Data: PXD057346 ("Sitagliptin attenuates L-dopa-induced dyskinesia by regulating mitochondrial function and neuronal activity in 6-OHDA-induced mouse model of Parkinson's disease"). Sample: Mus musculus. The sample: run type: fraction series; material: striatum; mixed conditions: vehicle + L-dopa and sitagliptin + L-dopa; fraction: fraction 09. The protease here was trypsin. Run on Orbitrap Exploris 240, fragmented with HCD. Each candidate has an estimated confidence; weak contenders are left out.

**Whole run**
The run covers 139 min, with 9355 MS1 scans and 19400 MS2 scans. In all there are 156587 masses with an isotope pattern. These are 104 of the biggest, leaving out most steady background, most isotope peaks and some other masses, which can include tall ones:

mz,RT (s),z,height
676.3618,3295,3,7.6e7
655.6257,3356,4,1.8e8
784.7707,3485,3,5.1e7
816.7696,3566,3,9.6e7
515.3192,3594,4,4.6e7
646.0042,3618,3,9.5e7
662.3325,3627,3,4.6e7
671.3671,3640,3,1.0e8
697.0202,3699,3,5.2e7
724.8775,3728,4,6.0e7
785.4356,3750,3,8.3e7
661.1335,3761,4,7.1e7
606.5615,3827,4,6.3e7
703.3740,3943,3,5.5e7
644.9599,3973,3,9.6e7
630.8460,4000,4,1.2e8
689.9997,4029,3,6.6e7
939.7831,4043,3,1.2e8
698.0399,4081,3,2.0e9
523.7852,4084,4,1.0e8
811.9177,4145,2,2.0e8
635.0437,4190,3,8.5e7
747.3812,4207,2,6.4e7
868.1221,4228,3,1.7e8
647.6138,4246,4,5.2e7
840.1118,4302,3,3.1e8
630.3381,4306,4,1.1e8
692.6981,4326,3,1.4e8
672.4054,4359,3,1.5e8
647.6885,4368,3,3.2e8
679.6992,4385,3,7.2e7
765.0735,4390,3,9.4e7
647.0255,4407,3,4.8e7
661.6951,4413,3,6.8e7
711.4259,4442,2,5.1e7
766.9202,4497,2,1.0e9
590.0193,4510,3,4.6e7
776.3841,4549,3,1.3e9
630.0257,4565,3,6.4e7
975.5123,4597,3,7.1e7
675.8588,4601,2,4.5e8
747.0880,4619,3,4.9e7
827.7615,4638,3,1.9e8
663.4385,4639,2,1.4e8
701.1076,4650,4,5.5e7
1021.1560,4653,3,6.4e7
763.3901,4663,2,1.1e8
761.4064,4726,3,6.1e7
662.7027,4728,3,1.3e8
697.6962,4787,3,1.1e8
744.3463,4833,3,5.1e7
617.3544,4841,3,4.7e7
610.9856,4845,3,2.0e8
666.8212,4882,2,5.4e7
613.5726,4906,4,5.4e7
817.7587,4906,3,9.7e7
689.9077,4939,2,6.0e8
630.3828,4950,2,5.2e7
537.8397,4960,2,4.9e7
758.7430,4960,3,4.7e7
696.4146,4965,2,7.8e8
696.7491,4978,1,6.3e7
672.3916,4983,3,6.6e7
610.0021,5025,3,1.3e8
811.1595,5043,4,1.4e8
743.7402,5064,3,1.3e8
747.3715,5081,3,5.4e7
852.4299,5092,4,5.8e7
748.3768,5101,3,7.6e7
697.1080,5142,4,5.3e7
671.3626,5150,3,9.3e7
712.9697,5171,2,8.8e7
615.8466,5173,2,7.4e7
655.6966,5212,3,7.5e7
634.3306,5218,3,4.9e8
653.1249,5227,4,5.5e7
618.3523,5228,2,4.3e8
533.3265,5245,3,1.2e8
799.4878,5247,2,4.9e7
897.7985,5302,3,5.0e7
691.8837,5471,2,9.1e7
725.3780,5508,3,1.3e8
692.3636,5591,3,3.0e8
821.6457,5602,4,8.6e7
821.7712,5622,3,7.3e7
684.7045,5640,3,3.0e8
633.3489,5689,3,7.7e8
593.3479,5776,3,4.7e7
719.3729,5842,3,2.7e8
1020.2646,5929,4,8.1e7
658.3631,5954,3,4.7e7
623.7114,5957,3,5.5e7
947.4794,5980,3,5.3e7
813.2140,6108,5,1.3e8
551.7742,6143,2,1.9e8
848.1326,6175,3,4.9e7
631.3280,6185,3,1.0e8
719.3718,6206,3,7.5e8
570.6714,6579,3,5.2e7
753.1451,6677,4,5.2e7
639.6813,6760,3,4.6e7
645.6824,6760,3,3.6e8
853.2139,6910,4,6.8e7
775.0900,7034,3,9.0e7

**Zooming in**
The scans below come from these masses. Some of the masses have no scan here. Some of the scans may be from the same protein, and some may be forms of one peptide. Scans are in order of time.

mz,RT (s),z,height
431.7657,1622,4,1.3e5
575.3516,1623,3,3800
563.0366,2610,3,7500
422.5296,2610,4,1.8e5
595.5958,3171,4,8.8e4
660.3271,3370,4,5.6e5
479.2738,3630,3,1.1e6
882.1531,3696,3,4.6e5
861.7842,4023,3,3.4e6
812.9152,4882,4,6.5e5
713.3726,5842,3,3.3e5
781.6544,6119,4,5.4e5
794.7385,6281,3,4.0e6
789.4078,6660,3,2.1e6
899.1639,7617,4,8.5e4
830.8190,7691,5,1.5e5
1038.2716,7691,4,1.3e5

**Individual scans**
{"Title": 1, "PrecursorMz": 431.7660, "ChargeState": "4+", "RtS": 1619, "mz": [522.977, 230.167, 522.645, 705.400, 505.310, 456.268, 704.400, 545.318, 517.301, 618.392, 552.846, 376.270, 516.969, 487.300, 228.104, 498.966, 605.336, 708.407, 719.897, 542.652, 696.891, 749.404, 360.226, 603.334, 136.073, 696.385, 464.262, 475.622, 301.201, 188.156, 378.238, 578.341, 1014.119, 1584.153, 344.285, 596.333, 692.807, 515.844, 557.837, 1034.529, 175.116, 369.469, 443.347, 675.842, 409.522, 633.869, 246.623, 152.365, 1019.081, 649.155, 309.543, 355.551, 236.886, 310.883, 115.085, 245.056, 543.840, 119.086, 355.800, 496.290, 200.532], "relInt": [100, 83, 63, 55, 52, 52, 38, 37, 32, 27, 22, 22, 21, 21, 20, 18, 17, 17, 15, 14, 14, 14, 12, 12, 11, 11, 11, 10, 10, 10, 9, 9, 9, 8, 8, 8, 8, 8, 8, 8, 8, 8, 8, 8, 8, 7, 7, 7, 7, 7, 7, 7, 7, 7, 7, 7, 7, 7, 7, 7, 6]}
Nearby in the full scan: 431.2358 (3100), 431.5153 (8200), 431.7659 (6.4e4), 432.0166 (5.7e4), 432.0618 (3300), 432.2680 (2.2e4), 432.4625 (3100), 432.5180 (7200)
Likeliest peptide: (tmt)-AYREK(tmt)IEK(tmt)
Probability correct: 0.99
Protein: 14-3-3 protein gamma (Ywhag, P61982) (or a close relative)
Peak annotations: 376.270 (y1) | 505.310 (y2) | 618.392 (y3) | 552.846 (y5²⁺) | 301.201 (b1) | 464.262 (b2) | 749.404 (b4) | 487.300 (y2-H2O) | 543.840 (y5-H2O²⁺) | 603.334 (b3-NH3) | 545.318 (b5-NH3²⁺) | 136.073 (immonium Y) | 230.167 (intact tag)

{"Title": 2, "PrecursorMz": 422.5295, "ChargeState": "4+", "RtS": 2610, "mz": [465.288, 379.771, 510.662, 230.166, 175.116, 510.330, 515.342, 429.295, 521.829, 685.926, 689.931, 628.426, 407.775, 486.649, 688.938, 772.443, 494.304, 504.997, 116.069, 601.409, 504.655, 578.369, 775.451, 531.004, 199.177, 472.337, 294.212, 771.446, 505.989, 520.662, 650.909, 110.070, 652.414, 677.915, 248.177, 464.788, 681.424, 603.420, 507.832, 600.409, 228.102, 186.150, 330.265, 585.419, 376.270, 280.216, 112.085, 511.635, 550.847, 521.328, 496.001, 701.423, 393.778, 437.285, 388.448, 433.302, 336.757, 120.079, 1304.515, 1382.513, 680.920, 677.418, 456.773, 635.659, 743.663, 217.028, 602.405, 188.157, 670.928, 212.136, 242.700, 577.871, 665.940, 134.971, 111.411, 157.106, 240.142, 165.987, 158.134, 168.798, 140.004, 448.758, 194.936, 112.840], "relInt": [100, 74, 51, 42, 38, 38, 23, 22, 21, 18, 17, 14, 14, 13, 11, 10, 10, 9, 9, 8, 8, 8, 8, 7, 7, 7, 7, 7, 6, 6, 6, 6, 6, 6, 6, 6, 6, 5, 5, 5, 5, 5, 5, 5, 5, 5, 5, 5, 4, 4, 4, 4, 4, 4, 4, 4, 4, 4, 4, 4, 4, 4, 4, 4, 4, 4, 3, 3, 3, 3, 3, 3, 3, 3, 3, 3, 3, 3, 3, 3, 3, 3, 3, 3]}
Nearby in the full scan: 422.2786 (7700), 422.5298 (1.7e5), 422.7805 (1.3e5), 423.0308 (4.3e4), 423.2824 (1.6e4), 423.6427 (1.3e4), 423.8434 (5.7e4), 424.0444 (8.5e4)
Likeliest peptide: (tmt)-K(tmt)LNDLIK(tmt)R
Probability correct: 0.99
Protein: EH domain-containing protein 3 (Ehd3, Q9QXY6) (or a close relative)
Peak annotations: 175.116 (y1) | 379.771 (y4²⁺) | 437.285 (y5²⁺) | 494.304 (y6²⁺) | 550.847 (y7²⁺) | 294.212 (b1²⁺) | 407.775 (b3²⁺) | 465.288 (b4²⁺) | 521.829 (b5²⁺) | 578.369 (b6²⁺) | 504.997 (b7³⁺) | 157.106 (y1-H2O) | 515.342 (y2-NH3) | 628.426 (y3-NH3) | 456.773 (b4-NH3²⁺) | 112.085 (immonium R-NH3) | 230.166 (intact tag)

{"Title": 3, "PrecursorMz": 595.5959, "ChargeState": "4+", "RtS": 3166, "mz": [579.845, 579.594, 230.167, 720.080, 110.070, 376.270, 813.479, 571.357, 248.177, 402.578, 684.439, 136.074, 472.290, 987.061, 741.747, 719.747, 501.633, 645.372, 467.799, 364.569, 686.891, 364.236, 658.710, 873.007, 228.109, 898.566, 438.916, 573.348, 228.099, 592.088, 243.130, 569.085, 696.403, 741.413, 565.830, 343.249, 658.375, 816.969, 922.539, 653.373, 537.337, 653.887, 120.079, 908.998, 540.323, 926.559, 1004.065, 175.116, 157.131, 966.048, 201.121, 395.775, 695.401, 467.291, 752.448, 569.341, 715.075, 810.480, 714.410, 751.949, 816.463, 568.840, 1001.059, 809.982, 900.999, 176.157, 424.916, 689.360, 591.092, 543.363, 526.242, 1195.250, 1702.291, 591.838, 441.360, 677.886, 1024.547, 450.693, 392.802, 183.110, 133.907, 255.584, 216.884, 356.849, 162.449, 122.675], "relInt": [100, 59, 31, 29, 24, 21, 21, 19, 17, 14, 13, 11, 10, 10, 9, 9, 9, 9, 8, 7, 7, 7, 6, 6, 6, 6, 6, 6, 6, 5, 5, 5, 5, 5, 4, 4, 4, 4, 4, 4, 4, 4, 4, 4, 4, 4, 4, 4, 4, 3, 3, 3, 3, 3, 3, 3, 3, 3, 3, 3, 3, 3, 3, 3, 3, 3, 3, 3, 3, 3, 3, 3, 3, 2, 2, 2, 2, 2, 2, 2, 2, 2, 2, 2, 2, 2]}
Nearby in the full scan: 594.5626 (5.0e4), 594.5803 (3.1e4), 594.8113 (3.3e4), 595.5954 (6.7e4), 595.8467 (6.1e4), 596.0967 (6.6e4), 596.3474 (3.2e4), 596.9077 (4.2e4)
Likeliest peptide: (tmt)-IEVIEIM(ox)TDRGSGK(tmt)K(tmt)
Probability correct: 0.99
Protein: Heterogeneous nuclear ribonucleoprotein A1 (Hnrnpa1, P49312)
Peak annotations: 376.270 (y1) | 395.775 (y3²⁺) | 467.799 (y5²⁺) | 364.236 (y6³⁺) | 402.578 (y7³⁺) | 653.887 (y8²⁺) | 343.249 (b1) | 472.290 (b2) | 571.357 (b3) | 684.439 (b4) | 813.479 (b5) | 926.559 (b6) | 537.337 (y6-NH3²⁺) | 645.372 (y8-NH3²⁺) | 543.363 (a3) | 898.566 (a6) | 579.594 (precursor-CH4SO⁴⁺) | 591.092 (precursor-H2O⁴⁺) | 230.167 (intact tag) | 364.569 (y6³⁺ M+1) | 579.845 (precursor-CH4SO⁴⁺ M+1)

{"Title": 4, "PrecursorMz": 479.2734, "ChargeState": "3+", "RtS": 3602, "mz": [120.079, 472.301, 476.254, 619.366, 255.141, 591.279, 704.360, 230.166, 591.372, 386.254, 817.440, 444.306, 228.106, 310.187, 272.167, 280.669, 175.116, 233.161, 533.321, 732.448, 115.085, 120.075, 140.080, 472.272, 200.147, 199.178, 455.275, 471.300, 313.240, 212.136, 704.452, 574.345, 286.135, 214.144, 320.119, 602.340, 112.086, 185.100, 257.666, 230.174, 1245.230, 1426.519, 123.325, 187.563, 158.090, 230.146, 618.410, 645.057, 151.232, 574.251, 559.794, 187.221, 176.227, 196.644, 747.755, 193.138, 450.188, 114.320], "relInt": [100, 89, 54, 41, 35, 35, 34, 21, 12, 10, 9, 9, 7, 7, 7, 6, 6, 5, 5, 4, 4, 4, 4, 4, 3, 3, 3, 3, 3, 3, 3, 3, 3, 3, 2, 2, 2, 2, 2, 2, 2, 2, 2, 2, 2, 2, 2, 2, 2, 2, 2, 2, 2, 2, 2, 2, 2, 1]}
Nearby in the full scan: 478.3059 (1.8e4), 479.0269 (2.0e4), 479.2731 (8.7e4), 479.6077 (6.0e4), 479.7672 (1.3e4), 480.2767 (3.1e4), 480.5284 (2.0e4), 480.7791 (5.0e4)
Likeliest peptide: NK(tmt)FLIDGFPR
Probability correct: 0.99
Protein: UMP-CMP kinase (Cmpk1, Q9DBP5)
Peak annotations: 175.116 (y1) | 272.167 (y2) | 476.254 (y4) | 591.279 (y5) | 704.360 (y6) | 817.440 (y7) | 472.301 (b2) | 619.366 (b3) | 310.187 (b3²⁺) | 732.448 (b4) | 158.090 (y1-NH3) | 255.141 (y2-NH3) | 574.251 (y5-NH3) | 455.275 (b2-NH3) | 602.340 (b3-NH3) | 472.272 (b6-NH3²⁺) | 444.306 (a2) | 591.372 (a3) | 704.452 (a4) | 286.135 (internal-IDG) | 320.119 (internal-DGF) | 618.410 (internal-K(tmt)FL) | 112.086 (immonium R-NH3) | 120.079 (immonium F) | 230.166 (intact tag)

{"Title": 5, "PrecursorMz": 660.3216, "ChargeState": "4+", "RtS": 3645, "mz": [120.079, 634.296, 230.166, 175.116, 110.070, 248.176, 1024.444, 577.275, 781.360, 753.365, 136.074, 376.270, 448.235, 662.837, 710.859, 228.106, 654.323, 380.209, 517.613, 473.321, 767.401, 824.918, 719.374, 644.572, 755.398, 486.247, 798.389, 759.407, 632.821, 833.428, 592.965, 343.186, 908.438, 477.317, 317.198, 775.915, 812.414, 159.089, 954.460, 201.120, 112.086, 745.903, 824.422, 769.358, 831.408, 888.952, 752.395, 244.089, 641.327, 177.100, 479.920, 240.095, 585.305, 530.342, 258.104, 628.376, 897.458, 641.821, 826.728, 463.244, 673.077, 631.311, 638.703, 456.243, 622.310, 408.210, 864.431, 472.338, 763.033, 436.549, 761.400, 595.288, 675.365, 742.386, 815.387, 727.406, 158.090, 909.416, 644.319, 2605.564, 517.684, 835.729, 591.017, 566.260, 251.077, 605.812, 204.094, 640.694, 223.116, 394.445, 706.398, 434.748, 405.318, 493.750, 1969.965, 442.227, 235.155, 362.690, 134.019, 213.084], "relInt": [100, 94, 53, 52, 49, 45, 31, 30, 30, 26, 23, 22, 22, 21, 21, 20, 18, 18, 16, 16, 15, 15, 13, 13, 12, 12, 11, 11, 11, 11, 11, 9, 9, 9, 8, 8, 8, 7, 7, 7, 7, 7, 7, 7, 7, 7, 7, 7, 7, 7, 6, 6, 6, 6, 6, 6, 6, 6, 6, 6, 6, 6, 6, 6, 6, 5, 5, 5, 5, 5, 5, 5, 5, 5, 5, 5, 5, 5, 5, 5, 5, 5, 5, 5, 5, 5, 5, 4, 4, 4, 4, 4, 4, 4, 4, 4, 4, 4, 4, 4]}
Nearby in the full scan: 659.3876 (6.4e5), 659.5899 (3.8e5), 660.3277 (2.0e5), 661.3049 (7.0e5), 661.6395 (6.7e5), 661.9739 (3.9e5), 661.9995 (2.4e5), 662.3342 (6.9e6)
Likeliest peptide: (tmt)-SMEGFQDLLNM(ox)RPDQSNVRR
Probability correct: 0.99
Protein: Solute carrier family 12 member 6 (Slc12a6, Q924N4)
Peak annotations: 175.116 (y1) | 759.407 (y6) | 380.209 (y6²⁺) | 486.247 (y8²⁺) | 317.198 (b1) | 448.235 (b2) | 577.275 (b3) | 634.296 (b4) | 781.360 (b5) | 909.416 (b6) | 1024.444 (b7) | 158.090 (y1-NH3) | 742.386 (y6-NH3) | 954.460 (y8-NH3) | 753.365 (a5) | 644.319 (precursor-CH4SO⁴⁺) | 112.086 (immonium R-NH3) | 120.079 (immonium F) | 230.166 (intact tag) | 644.572 (precursor-CH4SO⁴⁺ M+1)

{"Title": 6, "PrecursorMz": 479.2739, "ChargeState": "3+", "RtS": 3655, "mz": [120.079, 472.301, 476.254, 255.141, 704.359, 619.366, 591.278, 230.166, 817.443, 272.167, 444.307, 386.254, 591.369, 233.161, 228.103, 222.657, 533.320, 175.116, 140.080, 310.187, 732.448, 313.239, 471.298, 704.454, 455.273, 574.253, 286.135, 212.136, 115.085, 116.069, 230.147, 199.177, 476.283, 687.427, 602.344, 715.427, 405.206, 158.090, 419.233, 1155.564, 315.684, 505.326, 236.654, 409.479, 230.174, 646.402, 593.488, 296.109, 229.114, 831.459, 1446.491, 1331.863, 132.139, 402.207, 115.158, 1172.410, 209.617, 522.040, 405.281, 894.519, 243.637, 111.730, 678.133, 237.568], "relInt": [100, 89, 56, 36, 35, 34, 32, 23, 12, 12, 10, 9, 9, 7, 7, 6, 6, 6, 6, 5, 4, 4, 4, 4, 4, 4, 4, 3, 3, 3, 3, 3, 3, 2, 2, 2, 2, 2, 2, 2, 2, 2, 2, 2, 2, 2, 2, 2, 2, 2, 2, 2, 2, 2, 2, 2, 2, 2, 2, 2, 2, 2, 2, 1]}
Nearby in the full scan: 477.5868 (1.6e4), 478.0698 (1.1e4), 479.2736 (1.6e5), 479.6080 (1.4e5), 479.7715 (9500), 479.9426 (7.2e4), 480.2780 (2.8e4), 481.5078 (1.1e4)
The same precursor as scan 4. The peaks in common include scan 4's b3²⁺, b4, y1, y2, y4, y5, y6 and y7.
Likeliest peptide: NK(tmt)FLIDGFPR
Probability correct: 0.99
Protein: UMP-CMP kinase (Cmpk1, Q9DBP5)
Peak annotations: 175.116 (y1) | 272.167 (y2) | 419.233 (y3) | 476.254 (y4) | 591.278 (y5) | 704.359 (y6) | 817.443 (y7) | 472.301 (b2) | 236.654 (b2²⁺) | 619.366 (b3) | 310.187 (b3²⁺) | 732.448 (b4) | 158.090 (y1-NH3) | 255.141 (y2-NH3) | 402.207 (y3-NH3) | 574.253 (y5-NH3) | 455.273 (b2-NH3) | 602.344 (b3-NH3) | 715.427 (b4-NH3) | 444.307 (a2) | 591.369 (a3) | 704.454 (a4) | 229.114 (internal-ID) | 286.135 (internal-IDG) | 505.326 (internal-K(tmt)F) | 120.079 (immonium F) | 230.166 (intact tag)

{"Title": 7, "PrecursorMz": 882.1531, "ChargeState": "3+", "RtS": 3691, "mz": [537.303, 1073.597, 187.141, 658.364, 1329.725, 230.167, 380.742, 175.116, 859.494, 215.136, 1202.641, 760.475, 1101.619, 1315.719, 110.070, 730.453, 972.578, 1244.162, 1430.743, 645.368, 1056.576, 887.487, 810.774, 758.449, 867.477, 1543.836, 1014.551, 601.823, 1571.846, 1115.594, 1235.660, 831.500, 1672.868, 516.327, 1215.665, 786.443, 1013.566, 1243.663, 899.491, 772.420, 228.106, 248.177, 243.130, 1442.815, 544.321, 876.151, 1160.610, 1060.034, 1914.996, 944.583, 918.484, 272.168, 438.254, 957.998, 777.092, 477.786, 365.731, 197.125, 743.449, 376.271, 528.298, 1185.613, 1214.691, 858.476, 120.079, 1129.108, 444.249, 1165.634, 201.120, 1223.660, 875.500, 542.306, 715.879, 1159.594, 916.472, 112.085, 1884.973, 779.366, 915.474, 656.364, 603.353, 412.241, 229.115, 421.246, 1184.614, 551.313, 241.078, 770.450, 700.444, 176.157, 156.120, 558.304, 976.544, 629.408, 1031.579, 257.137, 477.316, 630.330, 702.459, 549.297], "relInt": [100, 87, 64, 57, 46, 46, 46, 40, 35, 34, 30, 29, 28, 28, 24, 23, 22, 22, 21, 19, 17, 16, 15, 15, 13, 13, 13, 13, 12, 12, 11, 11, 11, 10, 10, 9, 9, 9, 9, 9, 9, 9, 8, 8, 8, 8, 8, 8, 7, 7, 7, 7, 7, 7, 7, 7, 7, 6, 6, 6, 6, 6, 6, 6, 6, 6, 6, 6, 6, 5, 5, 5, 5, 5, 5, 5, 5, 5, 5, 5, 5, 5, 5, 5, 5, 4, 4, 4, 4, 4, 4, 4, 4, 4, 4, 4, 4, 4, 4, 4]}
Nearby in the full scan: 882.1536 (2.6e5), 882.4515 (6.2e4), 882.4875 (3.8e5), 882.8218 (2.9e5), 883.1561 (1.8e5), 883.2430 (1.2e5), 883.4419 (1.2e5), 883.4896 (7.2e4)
Likeliest peptide: none found

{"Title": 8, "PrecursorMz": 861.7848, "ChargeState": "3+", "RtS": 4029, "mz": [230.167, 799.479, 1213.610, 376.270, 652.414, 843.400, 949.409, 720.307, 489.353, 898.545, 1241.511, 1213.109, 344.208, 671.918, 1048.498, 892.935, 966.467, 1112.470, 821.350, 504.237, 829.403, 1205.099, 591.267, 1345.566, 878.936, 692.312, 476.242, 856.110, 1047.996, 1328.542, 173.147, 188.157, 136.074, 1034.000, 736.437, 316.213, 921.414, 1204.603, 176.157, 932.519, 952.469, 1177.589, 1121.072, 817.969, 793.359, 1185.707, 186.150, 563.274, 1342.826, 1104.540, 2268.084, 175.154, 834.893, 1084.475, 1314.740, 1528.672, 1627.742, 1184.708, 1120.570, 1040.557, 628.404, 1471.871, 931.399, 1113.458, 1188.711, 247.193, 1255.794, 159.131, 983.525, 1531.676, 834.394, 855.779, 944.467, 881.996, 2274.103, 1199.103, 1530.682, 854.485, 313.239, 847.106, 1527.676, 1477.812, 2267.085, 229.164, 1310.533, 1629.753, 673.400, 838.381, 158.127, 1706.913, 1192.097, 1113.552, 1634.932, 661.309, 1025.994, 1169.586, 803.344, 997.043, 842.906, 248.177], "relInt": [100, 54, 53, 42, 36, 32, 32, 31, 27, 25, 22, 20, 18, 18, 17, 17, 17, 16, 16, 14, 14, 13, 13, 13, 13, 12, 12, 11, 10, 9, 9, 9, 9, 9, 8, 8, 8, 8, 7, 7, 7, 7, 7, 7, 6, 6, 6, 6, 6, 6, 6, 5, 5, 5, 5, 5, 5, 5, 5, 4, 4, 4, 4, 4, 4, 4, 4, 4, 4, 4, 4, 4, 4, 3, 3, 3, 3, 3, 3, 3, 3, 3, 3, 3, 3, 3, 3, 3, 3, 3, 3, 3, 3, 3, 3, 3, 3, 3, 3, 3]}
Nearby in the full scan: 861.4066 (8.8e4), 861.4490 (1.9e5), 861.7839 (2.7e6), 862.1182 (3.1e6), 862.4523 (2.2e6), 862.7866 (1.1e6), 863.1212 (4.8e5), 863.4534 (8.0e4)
Likeliest peptide: (tmt)-NC(cam)SETQYESK(tmt)VFYLK(tmt)
Probability correct: 0.99
Protein: 14-3-3 protein gamma (Ywhag, P61982)
Peak annotations: 376.270 (y1) | 489.353 (y2) | 652.414 (y3) | 799.479 (y4) | 898.545 (y5) | 1255.794 (y6) | 628.404 (y6²⁺) | 1342.826 (y7) | 671.918 (y7²⁺) | 1471.871 (y8) | 736.437 (y8²⁺) | 1634.932 (y9) | 817.969 (y9²⁺) | 881.996 (y10²⁺) | 932.519 (y11²⁺) | 997.043 (y12²⁺) | 1040.557 (y13²⁺) | 1120.570 (y14²⁺) | 344.208 (b1) | 504.237 (b2) | 591.267 (b3) | 720.307 (b4) | 821.350 (b5) | 949.409 (b6) | 1112.470 (b7) | 1241.511 (b8) | 1328.542 (b9) | 843.400 (b10²⁺) | 892.935 (b11²⁺) | 966.467 (b12²⁺) | 1047.996 (b13²⁺) | 1104.540 (b14²⁺) | 803.344 (b5-H2O) | 931.399 (b6-H2O) | 1310.533 (b9-H2O) | 834.394 (b10-H2O²⁺) | 834.893 (b10-NH3²⁺) | 316.213 (a1) | 476.242 (a2) | 563.274 (a3) | 692.312 (a4) | 793.359 (a5) | 921.414 (a6) | 1084.475 (a7) | 855.779 (precursor-H2O³⁺) | 856.110 (precursor-NH3³⁺) | 673.400 (internal-ESK(tmt)V) | 136.074 (immonium Y) | 230.167 (intact tag) | 1048.498 (b13²⁺ M+1) | 1121.072 (y14²⁺ M+1)

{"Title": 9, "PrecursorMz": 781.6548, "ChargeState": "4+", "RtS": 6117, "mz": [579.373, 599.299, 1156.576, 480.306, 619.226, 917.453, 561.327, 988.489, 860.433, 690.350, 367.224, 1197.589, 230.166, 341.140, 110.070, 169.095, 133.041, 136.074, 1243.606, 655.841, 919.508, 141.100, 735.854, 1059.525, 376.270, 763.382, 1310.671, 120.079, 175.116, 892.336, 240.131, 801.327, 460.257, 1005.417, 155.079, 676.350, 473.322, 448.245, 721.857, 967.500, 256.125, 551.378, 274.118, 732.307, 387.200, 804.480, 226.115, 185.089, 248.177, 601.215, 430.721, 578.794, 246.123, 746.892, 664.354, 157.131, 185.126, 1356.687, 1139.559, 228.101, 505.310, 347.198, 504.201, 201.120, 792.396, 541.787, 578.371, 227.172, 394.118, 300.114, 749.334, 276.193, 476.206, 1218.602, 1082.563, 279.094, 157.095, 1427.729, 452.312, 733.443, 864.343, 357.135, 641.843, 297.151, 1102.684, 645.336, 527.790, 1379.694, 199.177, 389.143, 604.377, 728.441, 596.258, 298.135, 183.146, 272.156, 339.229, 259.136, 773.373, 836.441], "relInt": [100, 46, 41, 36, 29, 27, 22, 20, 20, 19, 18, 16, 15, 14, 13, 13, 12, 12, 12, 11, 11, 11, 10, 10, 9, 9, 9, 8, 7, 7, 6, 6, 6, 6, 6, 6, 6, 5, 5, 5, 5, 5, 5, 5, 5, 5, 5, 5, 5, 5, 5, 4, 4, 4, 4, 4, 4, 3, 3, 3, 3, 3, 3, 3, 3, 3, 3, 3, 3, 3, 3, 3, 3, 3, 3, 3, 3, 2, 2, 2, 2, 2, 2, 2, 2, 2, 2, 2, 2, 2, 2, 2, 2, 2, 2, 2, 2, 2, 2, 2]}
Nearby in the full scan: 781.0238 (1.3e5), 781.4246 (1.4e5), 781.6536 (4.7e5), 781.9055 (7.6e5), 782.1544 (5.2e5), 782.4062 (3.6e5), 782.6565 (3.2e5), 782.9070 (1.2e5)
Likeliest peptide: (tmt)-HLVPGADYDLC(cam)LLALSPAAGPSDLTATR
Probability correct: 0.99
Protein: Leucine-rich repeat and fibronectin type-III domain-containing protein 4 (Lrfn4, Q80XU8)
Peak annotations: 175.116 (y1) | 347.198 (y3) | 448.245 (y4) | 561.327 (y5) | 676.350 (y6) | 763.382 (y7) | 860.433 (y8) | 430.721 (y8²⁺) | 917.453 (y9) | 988.489 (y10) | 1059.525 (y11) | 1156.576 (y12) | 578.794 (y12²⁺) | 1243.606 (y13) | 1356.687 (y14) | 1427.729 (y15) | 367.224 (b1) | 480.306 (b2) | 579.373 (b3) | 733.443 (b5) | 804.480 (b6) | 919.508 (b7) | 460.257 (b7²⁺) | 1082.563 (b8) | 541.787 (b8²⁺) | 1197.589 (b9) | 599.299 (b9²⁺) | 1310.671 (b10) | 655.841 (b10²⁺) | 735.854 (b11²⁺) | 792.396 (b12²⁺) | 259.136 (y2-NH3) | 1139.559 (y12-NH3) | 339.229 (a1) | 452.312 (a2) | 551.378 (a3) | 141.100 (internal-PA-CO) | 155.079 (internal-PG) | 157.095 (internal-SP-CO) | 157.131 (internal-LA-CO) | 169.095 (internal-PA) | 185.089 (internal-SP) | 185.126 (internal-LA) | 199.177 (internal-LL-CO) | 201.120 (internal-LS) | 226.115 (internal-PGA) | 227.172 (internal-LL) | 240.131 (internal-PAA) | 246.123 (internal-LC(cam)-CO) | 256.125 (internal-SPA) | 272.156 (internal-ALS) | 274.118 (internal-LC(cam)) | 279.094 (internal-DY) | 297.151 (internal-PAAG) | 300.114 (internal-PSD) | 341.140 (internal-PGAD) | 357.135 (internal-GPSD) | 387.200 (internal-LC(cam)L) | 389.143 (internal-DLC(cam)) | 394.118 (internal-DYD) | 504.201 (internal-PGADY) | 619.226 (internal-PGADYD) | 110.070 (immonium H) | 133.041 (immonium C(cam)) | 136.074 (immonium Y) | 230.166 (intact tag)

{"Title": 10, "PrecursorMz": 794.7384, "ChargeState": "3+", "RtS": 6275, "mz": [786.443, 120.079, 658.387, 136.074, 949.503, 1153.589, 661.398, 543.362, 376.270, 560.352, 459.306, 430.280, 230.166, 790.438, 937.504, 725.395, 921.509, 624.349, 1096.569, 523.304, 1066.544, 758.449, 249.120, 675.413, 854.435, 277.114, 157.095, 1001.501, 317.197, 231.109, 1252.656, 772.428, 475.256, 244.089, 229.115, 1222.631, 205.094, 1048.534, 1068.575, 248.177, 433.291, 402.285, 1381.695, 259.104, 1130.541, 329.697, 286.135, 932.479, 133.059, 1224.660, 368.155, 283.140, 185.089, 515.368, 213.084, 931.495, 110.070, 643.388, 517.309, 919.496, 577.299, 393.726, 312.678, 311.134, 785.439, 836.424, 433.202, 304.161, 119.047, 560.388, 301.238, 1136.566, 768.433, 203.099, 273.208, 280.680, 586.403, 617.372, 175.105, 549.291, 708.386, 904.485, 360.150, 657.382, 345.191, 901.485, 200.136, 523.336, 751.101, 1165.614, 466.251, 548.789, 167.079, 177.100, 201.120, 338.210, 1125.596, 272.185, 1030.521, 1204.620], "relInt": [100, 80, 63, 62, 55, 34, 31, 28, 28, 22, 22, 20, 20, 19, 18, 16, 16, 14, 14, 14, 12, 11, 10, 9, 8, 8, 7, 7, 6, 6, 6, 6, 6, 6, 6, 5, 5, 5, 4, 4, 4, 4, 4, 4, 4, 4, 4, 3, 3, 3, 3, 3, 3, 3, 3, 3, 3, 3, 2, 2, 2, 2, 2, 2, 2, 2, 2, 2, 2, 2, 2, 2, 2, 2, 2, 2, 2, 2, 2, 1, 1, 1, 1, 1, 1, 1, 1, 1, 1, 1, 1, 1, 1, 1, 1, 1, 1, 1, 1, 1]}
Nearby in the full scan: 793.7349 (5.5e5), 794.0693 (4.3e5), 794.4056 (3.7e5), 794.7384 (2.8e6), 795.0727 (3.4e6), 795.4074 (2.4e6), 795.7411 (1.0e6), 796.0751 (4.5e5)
Likeliest peptide: (tmt)-SLIDQYFGVEFETTM(ox)K(tmt)
Probability correct: 0.99
Protein: Ubiquitin carboxyl-terminal hydrolase 14 (Usp14, Q9JMA1)
Peak annotations: 376.270 (y1) | 523.304 (y2) | 624.349 (y3) | 312.678 (y3²⁺) | 725.395 (y4) | 854.435 (y5) | 1001.501 (y6) | 1130.541 (y7) | 317.197 (b1) | 430.280 (b2) | 543.362 (b3) | 658.387 (b4) | 786.443 (b5) | 949.503 (b6) | 1096.569 (b7) | 1153.589 (b8) | 1252.656 (b9) | 1381.695 (b10) | 459.306 (y2-CH4SO) | 560.352 (y3-CH4SO) | 280.680 (y3-CH4SO²⁺) | 304.161 (y3-NH3²⁺) | 661.398 (y4-CH4SO) | 790.438 (y5-CH4SO) | 836.424 (y5-H2O) | 937.504 (y6-CH4SO) | 1066.544 (y7-CH4SO) | 1165.614 (y8-CH4SO) | 1222.631 (y9-CH4SO) | 768.433 (b5-H2O) | 931.495 (b6-H2O) | 932.479 (b6-NH3) | 1136.566 (b8-NH3) | 402.285 (a2) | 515.368 (a3) | 758.449 (a5) | 921.509 (a6) | 1068.575 (a7) | 1125.596 (a8) | 1224.660 (a9) | 157.095 (internal-GV) | 175.105 (internal-TT-CO) | 177.100 (internal-FG-CO) | 185.089 (internal-TT-H2O) | 201.120 (internal-ID-CO) | 203.099 (internal-TT) | 205.094 (internal-FG) | 229.115 (internal-ID) | 244.089 (internal-DQ) | 249.120 (internal-EF-CO) | 259.104 (internal-EF-H2O) | 277.114 (internal-EF) | 283.140 (internal-YF-CO) | 286.135 (internal-GVE) | 311.134 (internal-YF) | 368.155 (internal-YFG) | 433.202 (internal-FGVE) | 120.079 (immonium F) | 136.074 (immonium Y) | 230.166 (intact tag)

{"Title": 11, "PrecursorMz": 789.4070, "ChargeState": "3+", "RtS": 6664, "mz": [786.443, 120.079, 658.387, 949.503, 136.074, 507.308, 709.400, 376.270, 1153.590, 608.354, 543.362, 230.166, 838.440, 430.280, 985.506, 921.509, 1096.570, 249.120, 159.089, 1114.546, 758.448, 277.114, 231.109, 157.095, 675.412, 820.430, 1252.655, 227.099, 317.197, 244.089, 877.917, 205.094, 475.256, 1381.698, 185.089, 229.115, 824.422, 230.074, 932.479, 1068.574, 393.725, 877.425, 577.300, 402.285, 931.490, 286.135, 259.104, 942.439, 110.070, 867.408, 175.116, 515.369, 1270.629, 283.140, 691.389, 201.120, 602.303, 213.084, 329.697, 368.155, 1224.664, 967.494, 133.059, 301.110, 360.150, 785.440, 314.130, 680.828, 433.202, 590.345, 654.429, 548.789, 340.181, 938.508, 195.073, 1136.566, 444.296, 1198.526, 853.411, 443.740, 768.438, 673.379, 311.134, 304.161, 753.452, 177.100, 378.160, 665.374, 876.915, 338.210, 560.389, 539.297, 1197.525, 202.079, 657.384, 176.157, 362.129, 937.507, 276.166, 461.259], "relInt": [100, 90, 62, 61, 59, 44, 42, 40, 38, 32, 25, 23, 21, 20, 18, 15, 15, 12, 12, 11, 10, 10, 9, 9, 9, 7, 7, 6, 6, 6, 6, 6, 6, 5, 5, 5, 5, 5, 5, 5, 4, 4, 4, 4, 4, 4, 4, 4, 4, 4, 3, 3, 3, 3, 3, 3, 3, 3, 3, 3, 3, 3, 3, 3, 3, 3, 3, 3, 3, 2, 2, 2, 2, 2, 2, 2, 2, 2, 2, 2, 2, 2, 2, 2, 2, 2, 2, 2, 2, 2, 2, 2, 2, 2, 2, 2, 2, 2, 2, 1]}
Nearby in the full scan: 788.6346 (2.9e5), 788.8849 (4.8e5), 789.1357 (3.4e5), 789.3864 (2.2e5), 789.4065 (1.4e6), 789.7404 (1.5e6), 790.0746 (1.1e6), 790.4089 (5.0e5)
Against scan 10, this peptide measures about 15.99 Da lighter. Recurring here: that scan's b4, b5, b6, b7, b8, b9, b10 and y1. Moved by the same mass: that scan's y2 to 507.308, y3 to 608.354, y4 to 709.400, y5 to 838.440, y6 to 985.506.
Likeliest peptide: (tmt)-SLIDQYFGVEFETTMK(tmt)
Probability correct: 0.99
Protein: Ubiquitin carboxyl-terminal hydrolase 14 (Usp14, Q9JMA1)
Peak annotations: 376.270 (y1) | 507.308 (y2) | 608.354 (y3) | 709.400 (y4) | 838.440 (y5) | 985.506 (y6) | 1114.546 (y7) | 1270.629 (y9) | 317.197 (b1) | 430.280 (b2) | 543.362 (b3) | 658.387 (b4) | 786.443 (b5) | 949.503 (b6) | 1096.570 (b7) | 1153.590 (b8) | 1252.655 (b9) | 1381.698 (b10) | 590.345 (y3-H2O) | 691.389 (y4-H2O) | 820.430 (y5-H2O) | 967.494 (y6-H2O) | 768.438 (b5-H2O) | 931.490 (b6-H2O) | 932.479 (b6-NH3) | 1136.566 (b8-NH3) | 402.285 (a2) | 515.369 (a3) | 758.448 (a5) | 921.509 (a6) | 1068.574 (a7) | 1224.664 (a9) | 157.095 (internal-GV) | 177.100 (internal-FG-CO) | 201.120 (internal-ID-CO) | 205.094 (internal-FG) | 229.115 (internal-ID) | 244.089 (internal-DQ) | 249.120 (internal-EF-CO) | 259.104 (internal-EF-H2O) | 277.114 (internal-EF) | 283.140 (internal-YF-CO) | 286.135 (internal-GVE) | 304.161 (internal-FGV) | 311.134 (internal-YF) | 360.150 (internal-FET-H2O) | 368.155 (internal-YFG) | 378.160 (internal-FET) | 433.202 (internal-FGVE) | 120.079 (immonium F) | 136.074 (immonium Y) | 230.166 (intact tag)

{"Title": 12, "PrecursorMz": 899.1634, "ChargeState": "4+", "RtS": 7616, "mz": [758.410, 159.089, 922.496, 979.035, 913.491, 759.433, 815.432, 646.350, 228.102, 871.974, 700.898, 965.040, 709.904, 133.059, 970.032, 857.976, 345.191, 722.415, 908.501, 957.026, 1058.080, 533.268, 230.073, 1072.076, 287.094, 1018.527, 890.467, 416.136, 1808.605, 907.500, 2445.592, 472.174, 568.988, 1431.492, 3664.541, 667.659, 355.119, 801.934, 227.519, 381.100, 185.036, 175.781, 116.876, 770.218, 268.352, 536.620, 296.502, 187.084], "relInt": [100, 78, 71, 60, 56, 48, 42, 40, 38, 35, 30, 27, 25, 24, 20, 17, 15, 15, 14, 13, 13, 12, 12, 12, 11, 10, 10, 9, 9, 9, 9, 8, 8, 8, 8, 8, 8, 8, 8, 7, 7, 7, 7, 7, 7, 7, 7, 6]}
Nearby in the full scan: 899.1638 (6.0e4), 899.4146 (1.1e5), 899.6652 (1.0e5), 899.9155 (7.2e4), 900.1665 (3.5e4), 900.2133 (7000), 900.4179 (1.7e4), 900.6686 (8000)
Likeliest peptide: (tmt)-DSTLIMQLLRDNLTLWTSDQQDDDGGEGNN
Probability correct: 0.90
Protein: 14-3-3 protein gamma (Ywhag, P61982)
Peak annotations: 133.059 (y1) | 345.191 (b1) | 533.268 (b3) | 646.350 (b4) | 759.433 (b5) | 890.467 (b6) | 1018.527 (b7) | 700.898 (b10²⁺) | 758.410 (b11²⁺) | 815.432 (b12²⁺) | 871.974 (b13²⁺) | 922.496 (b14²⁺) | 979.035 (b15²⁺) | 1072.076 (b16²⁺) | 230.073 (y2-NH3) | 287.094 (y3-NH3) | 416.136 (y4-NH3) | 472.174 (y5-H2O) | 913.491 (b14-H2O²⁺) | 970.032 (b15-H2O²⁺) | 159.089 (immonium W)

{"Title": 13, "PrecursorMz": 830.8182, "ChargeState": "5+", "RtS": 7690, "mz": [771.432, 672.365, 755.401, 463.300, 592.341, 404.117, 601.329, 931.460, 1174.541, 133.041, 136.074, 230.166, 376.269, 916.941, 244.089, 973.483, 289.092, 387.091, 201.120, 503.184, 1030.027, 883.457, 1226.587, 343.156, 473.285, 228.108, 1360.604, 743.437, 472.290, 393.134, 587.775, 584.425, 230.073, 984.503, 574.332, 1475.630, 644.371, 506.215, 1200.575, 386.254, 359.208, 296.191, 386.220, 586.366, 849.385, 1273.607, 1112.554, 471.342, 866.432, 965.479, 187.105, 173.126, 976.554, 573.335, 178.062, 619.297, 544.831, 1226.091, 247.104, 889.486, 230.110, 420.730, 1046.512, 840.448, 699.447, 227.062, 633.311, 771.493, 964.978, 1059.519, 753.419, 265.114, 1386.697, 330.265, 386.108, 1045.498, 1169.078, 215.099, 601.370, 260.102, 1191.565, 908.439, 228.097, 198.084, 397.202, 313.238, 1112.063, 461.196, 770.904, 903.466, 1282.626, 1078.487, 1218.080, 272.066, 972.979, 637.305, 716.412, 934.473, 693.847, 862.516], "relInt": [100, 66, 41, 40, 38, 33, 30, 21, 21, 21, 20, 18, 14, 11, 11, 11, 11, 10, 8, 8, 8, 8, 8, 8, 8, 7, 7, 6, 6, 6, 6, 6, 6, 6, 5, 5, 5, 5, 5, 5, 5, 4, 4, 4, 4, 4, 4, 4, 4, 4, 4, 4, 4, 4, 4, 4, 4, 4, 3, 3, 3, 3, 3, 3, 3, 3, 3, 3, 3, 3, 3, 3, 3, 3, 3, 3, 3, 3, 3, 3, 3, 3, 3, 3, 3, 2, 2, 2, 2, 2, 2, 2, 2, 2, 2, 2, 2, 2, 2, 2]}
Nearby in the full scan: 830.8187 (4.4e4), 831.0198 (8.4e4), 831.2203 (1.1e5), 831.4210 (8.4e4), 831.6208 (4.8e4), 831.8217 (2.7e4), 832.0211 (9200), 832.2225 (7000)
Likeliest peptide: (tmt)-ELEAVC(cam)QDVLSLLDNYLIK(tmt)N(deam)C(cam)SETQYESK(tmt)
Probability correct: 0.99
Protein: 14-3-3 protein gamma (Ywhag, P61982)
Peak annotations: 376.269 (y1) | 463.300 (y2) | 592.341 (y3) | 755.401 (y4) | 883.457 (y5) | 984.503 (y6) | 1200.575 (y8) | 1360.604 (y9) | 1475.630 (y10) | 916.941 (y11²⁺) | 973.483 (y12²⁺) | 1030.027 (y13²⁺) | 1226.091 (y16²⁺) | 1282.626 (y17²⁺) | 359.208 (b1) | 472.290 (b2) | 601.329 (b3) | 672.365 (b4) | 771.432 (b5) | 931.460 (b6) | 1059.519 (b7) | 1174.541 (b8) | 1273.607 (b9) | 1386.697 (b10) | 574.332 (y3-H2O) | 866.432 (y5-NH3) | 964.978 (y12-NH3²⁺) | 753.419 (b5-H2O) | 573.335 (a3) | 644.371 (a4) | 743.437 (a5) | 903.466 (a6) | 173.126 (internal-LS-CO) | 187.105 (internal-DV-CO) | 201.120 (internal-LS) | 215.099 (internal-DV) | 230.073 (internal-DN) | 230.110 (internal-TQ) | 244.089 (internal-QD) | 260.102 (internal-VC(cam)) | 289.092 (internal-C(cam)Q) | 343.156 (internal-QDV) | 393.134 (internal-DNY) | 404.117 (internal-C(cam)QD) | 471.342 (internal-IK(tmt)) | 473.285 (internal-K(tmt)N(deam)) | 503.184 (internal-VC(cam)QD) | 506.215 (internal-LDNY) | 584.425 (internal-LIK(tmt)) | 586.366 (internal-IK(tmt)N(deam)) | 633.311 (internal-K(tmt)N(deam)C(cam)) | 699.447 (internal-LIK(tmt)N(deam)) | 133.041 (immonium C(cam)) | 136.074 (immonium Y) | 230.166 (intact tag) | 965.479 (y12-NH3²⁺ M+1) | 1226.587 (y16²⁺ M+1)

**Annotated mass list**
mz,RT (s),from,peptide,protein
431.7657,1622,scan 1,(tmt)-AYREK(tmt)IEK(tmt),Ywhag (or a close relative)
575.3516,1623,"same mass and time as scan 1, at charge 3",(tmt)-AYREK(tmt)IEK(tmt),Ywhag (or a close relative)
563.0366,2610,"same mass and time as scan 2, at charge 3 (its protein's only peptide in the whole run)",(tmt)-K(tmt)LNDLIK(tmt)R,Ehd3 (or a close relative) (rests on one peptide)
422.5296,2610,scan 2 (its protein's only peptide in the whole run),(tmt)-K(tmt)LNDLIK(tmt)R,Ehd3 (or a close relative) (rests on one peptide)
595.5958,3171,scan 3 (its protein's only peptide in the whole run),(tmt)-IEVIEIM(ox)TDRGSGK(tmt)K(tmt),Hnrnpa1 (rests on one peptide)
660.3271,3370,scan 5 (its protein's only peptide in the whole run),(tmt)-SMEGFQDLLNM(ox)RPDQSNVRR,Slc12a6 (rests on one peptide)
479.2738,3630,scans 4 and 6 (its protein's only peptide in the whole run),NK(tmt)FLIDGFPR,Cmpk1 (rests on one peptide)
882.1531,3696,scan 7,unassigned,-
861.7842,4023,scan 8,(tmt)-NC(cam)SETQYESK(tmt)VFYLK(tmt),Ywhag
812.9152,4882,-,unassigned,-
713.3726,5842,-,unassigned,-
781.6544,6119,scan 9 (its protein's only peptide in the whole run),(tmt)-HLVPGADYDLC(cam)LLALSPAAGPSDLTATR,Lrfn4 (rests on one peptide)
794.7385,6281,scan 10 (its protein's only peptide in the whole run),(tmt)-SLIDQYFGVEFETTM(ox)K(tmt),Usp14 (rests on one peptide)
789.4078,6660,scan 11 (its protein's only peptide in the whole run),(tmt)-SLIDQYFGVEFETTMK(tmt),Usp14 (rests on one peptide)
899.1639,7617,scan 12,(tmt)-DSTLIMQLLRDNLTLWTSDQQDDDGGEGNN,Ywhag
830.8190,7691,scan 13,(tmt)-ELEAVC(cam)QDVLSLLDNYLIK(tmt)N(deam)C(cam)SETQYESK(tmt),Ywhag
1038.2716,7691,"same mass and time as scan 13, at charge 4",(tmt)-ELEAVC(cam)QDVLSLLDNYLIK(tmt)N(deam)C(cam)SETQYESK(tmt),Ywhag

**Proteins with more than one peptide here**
- Scans 1, 8, 12 and 13: 4 peptides of 14-3-3 protein gamma (Ywhag, P61982). These scans cover residues 84-125 and 218-247 of its 247 residues. 1 of the peptides could also come from a close relative.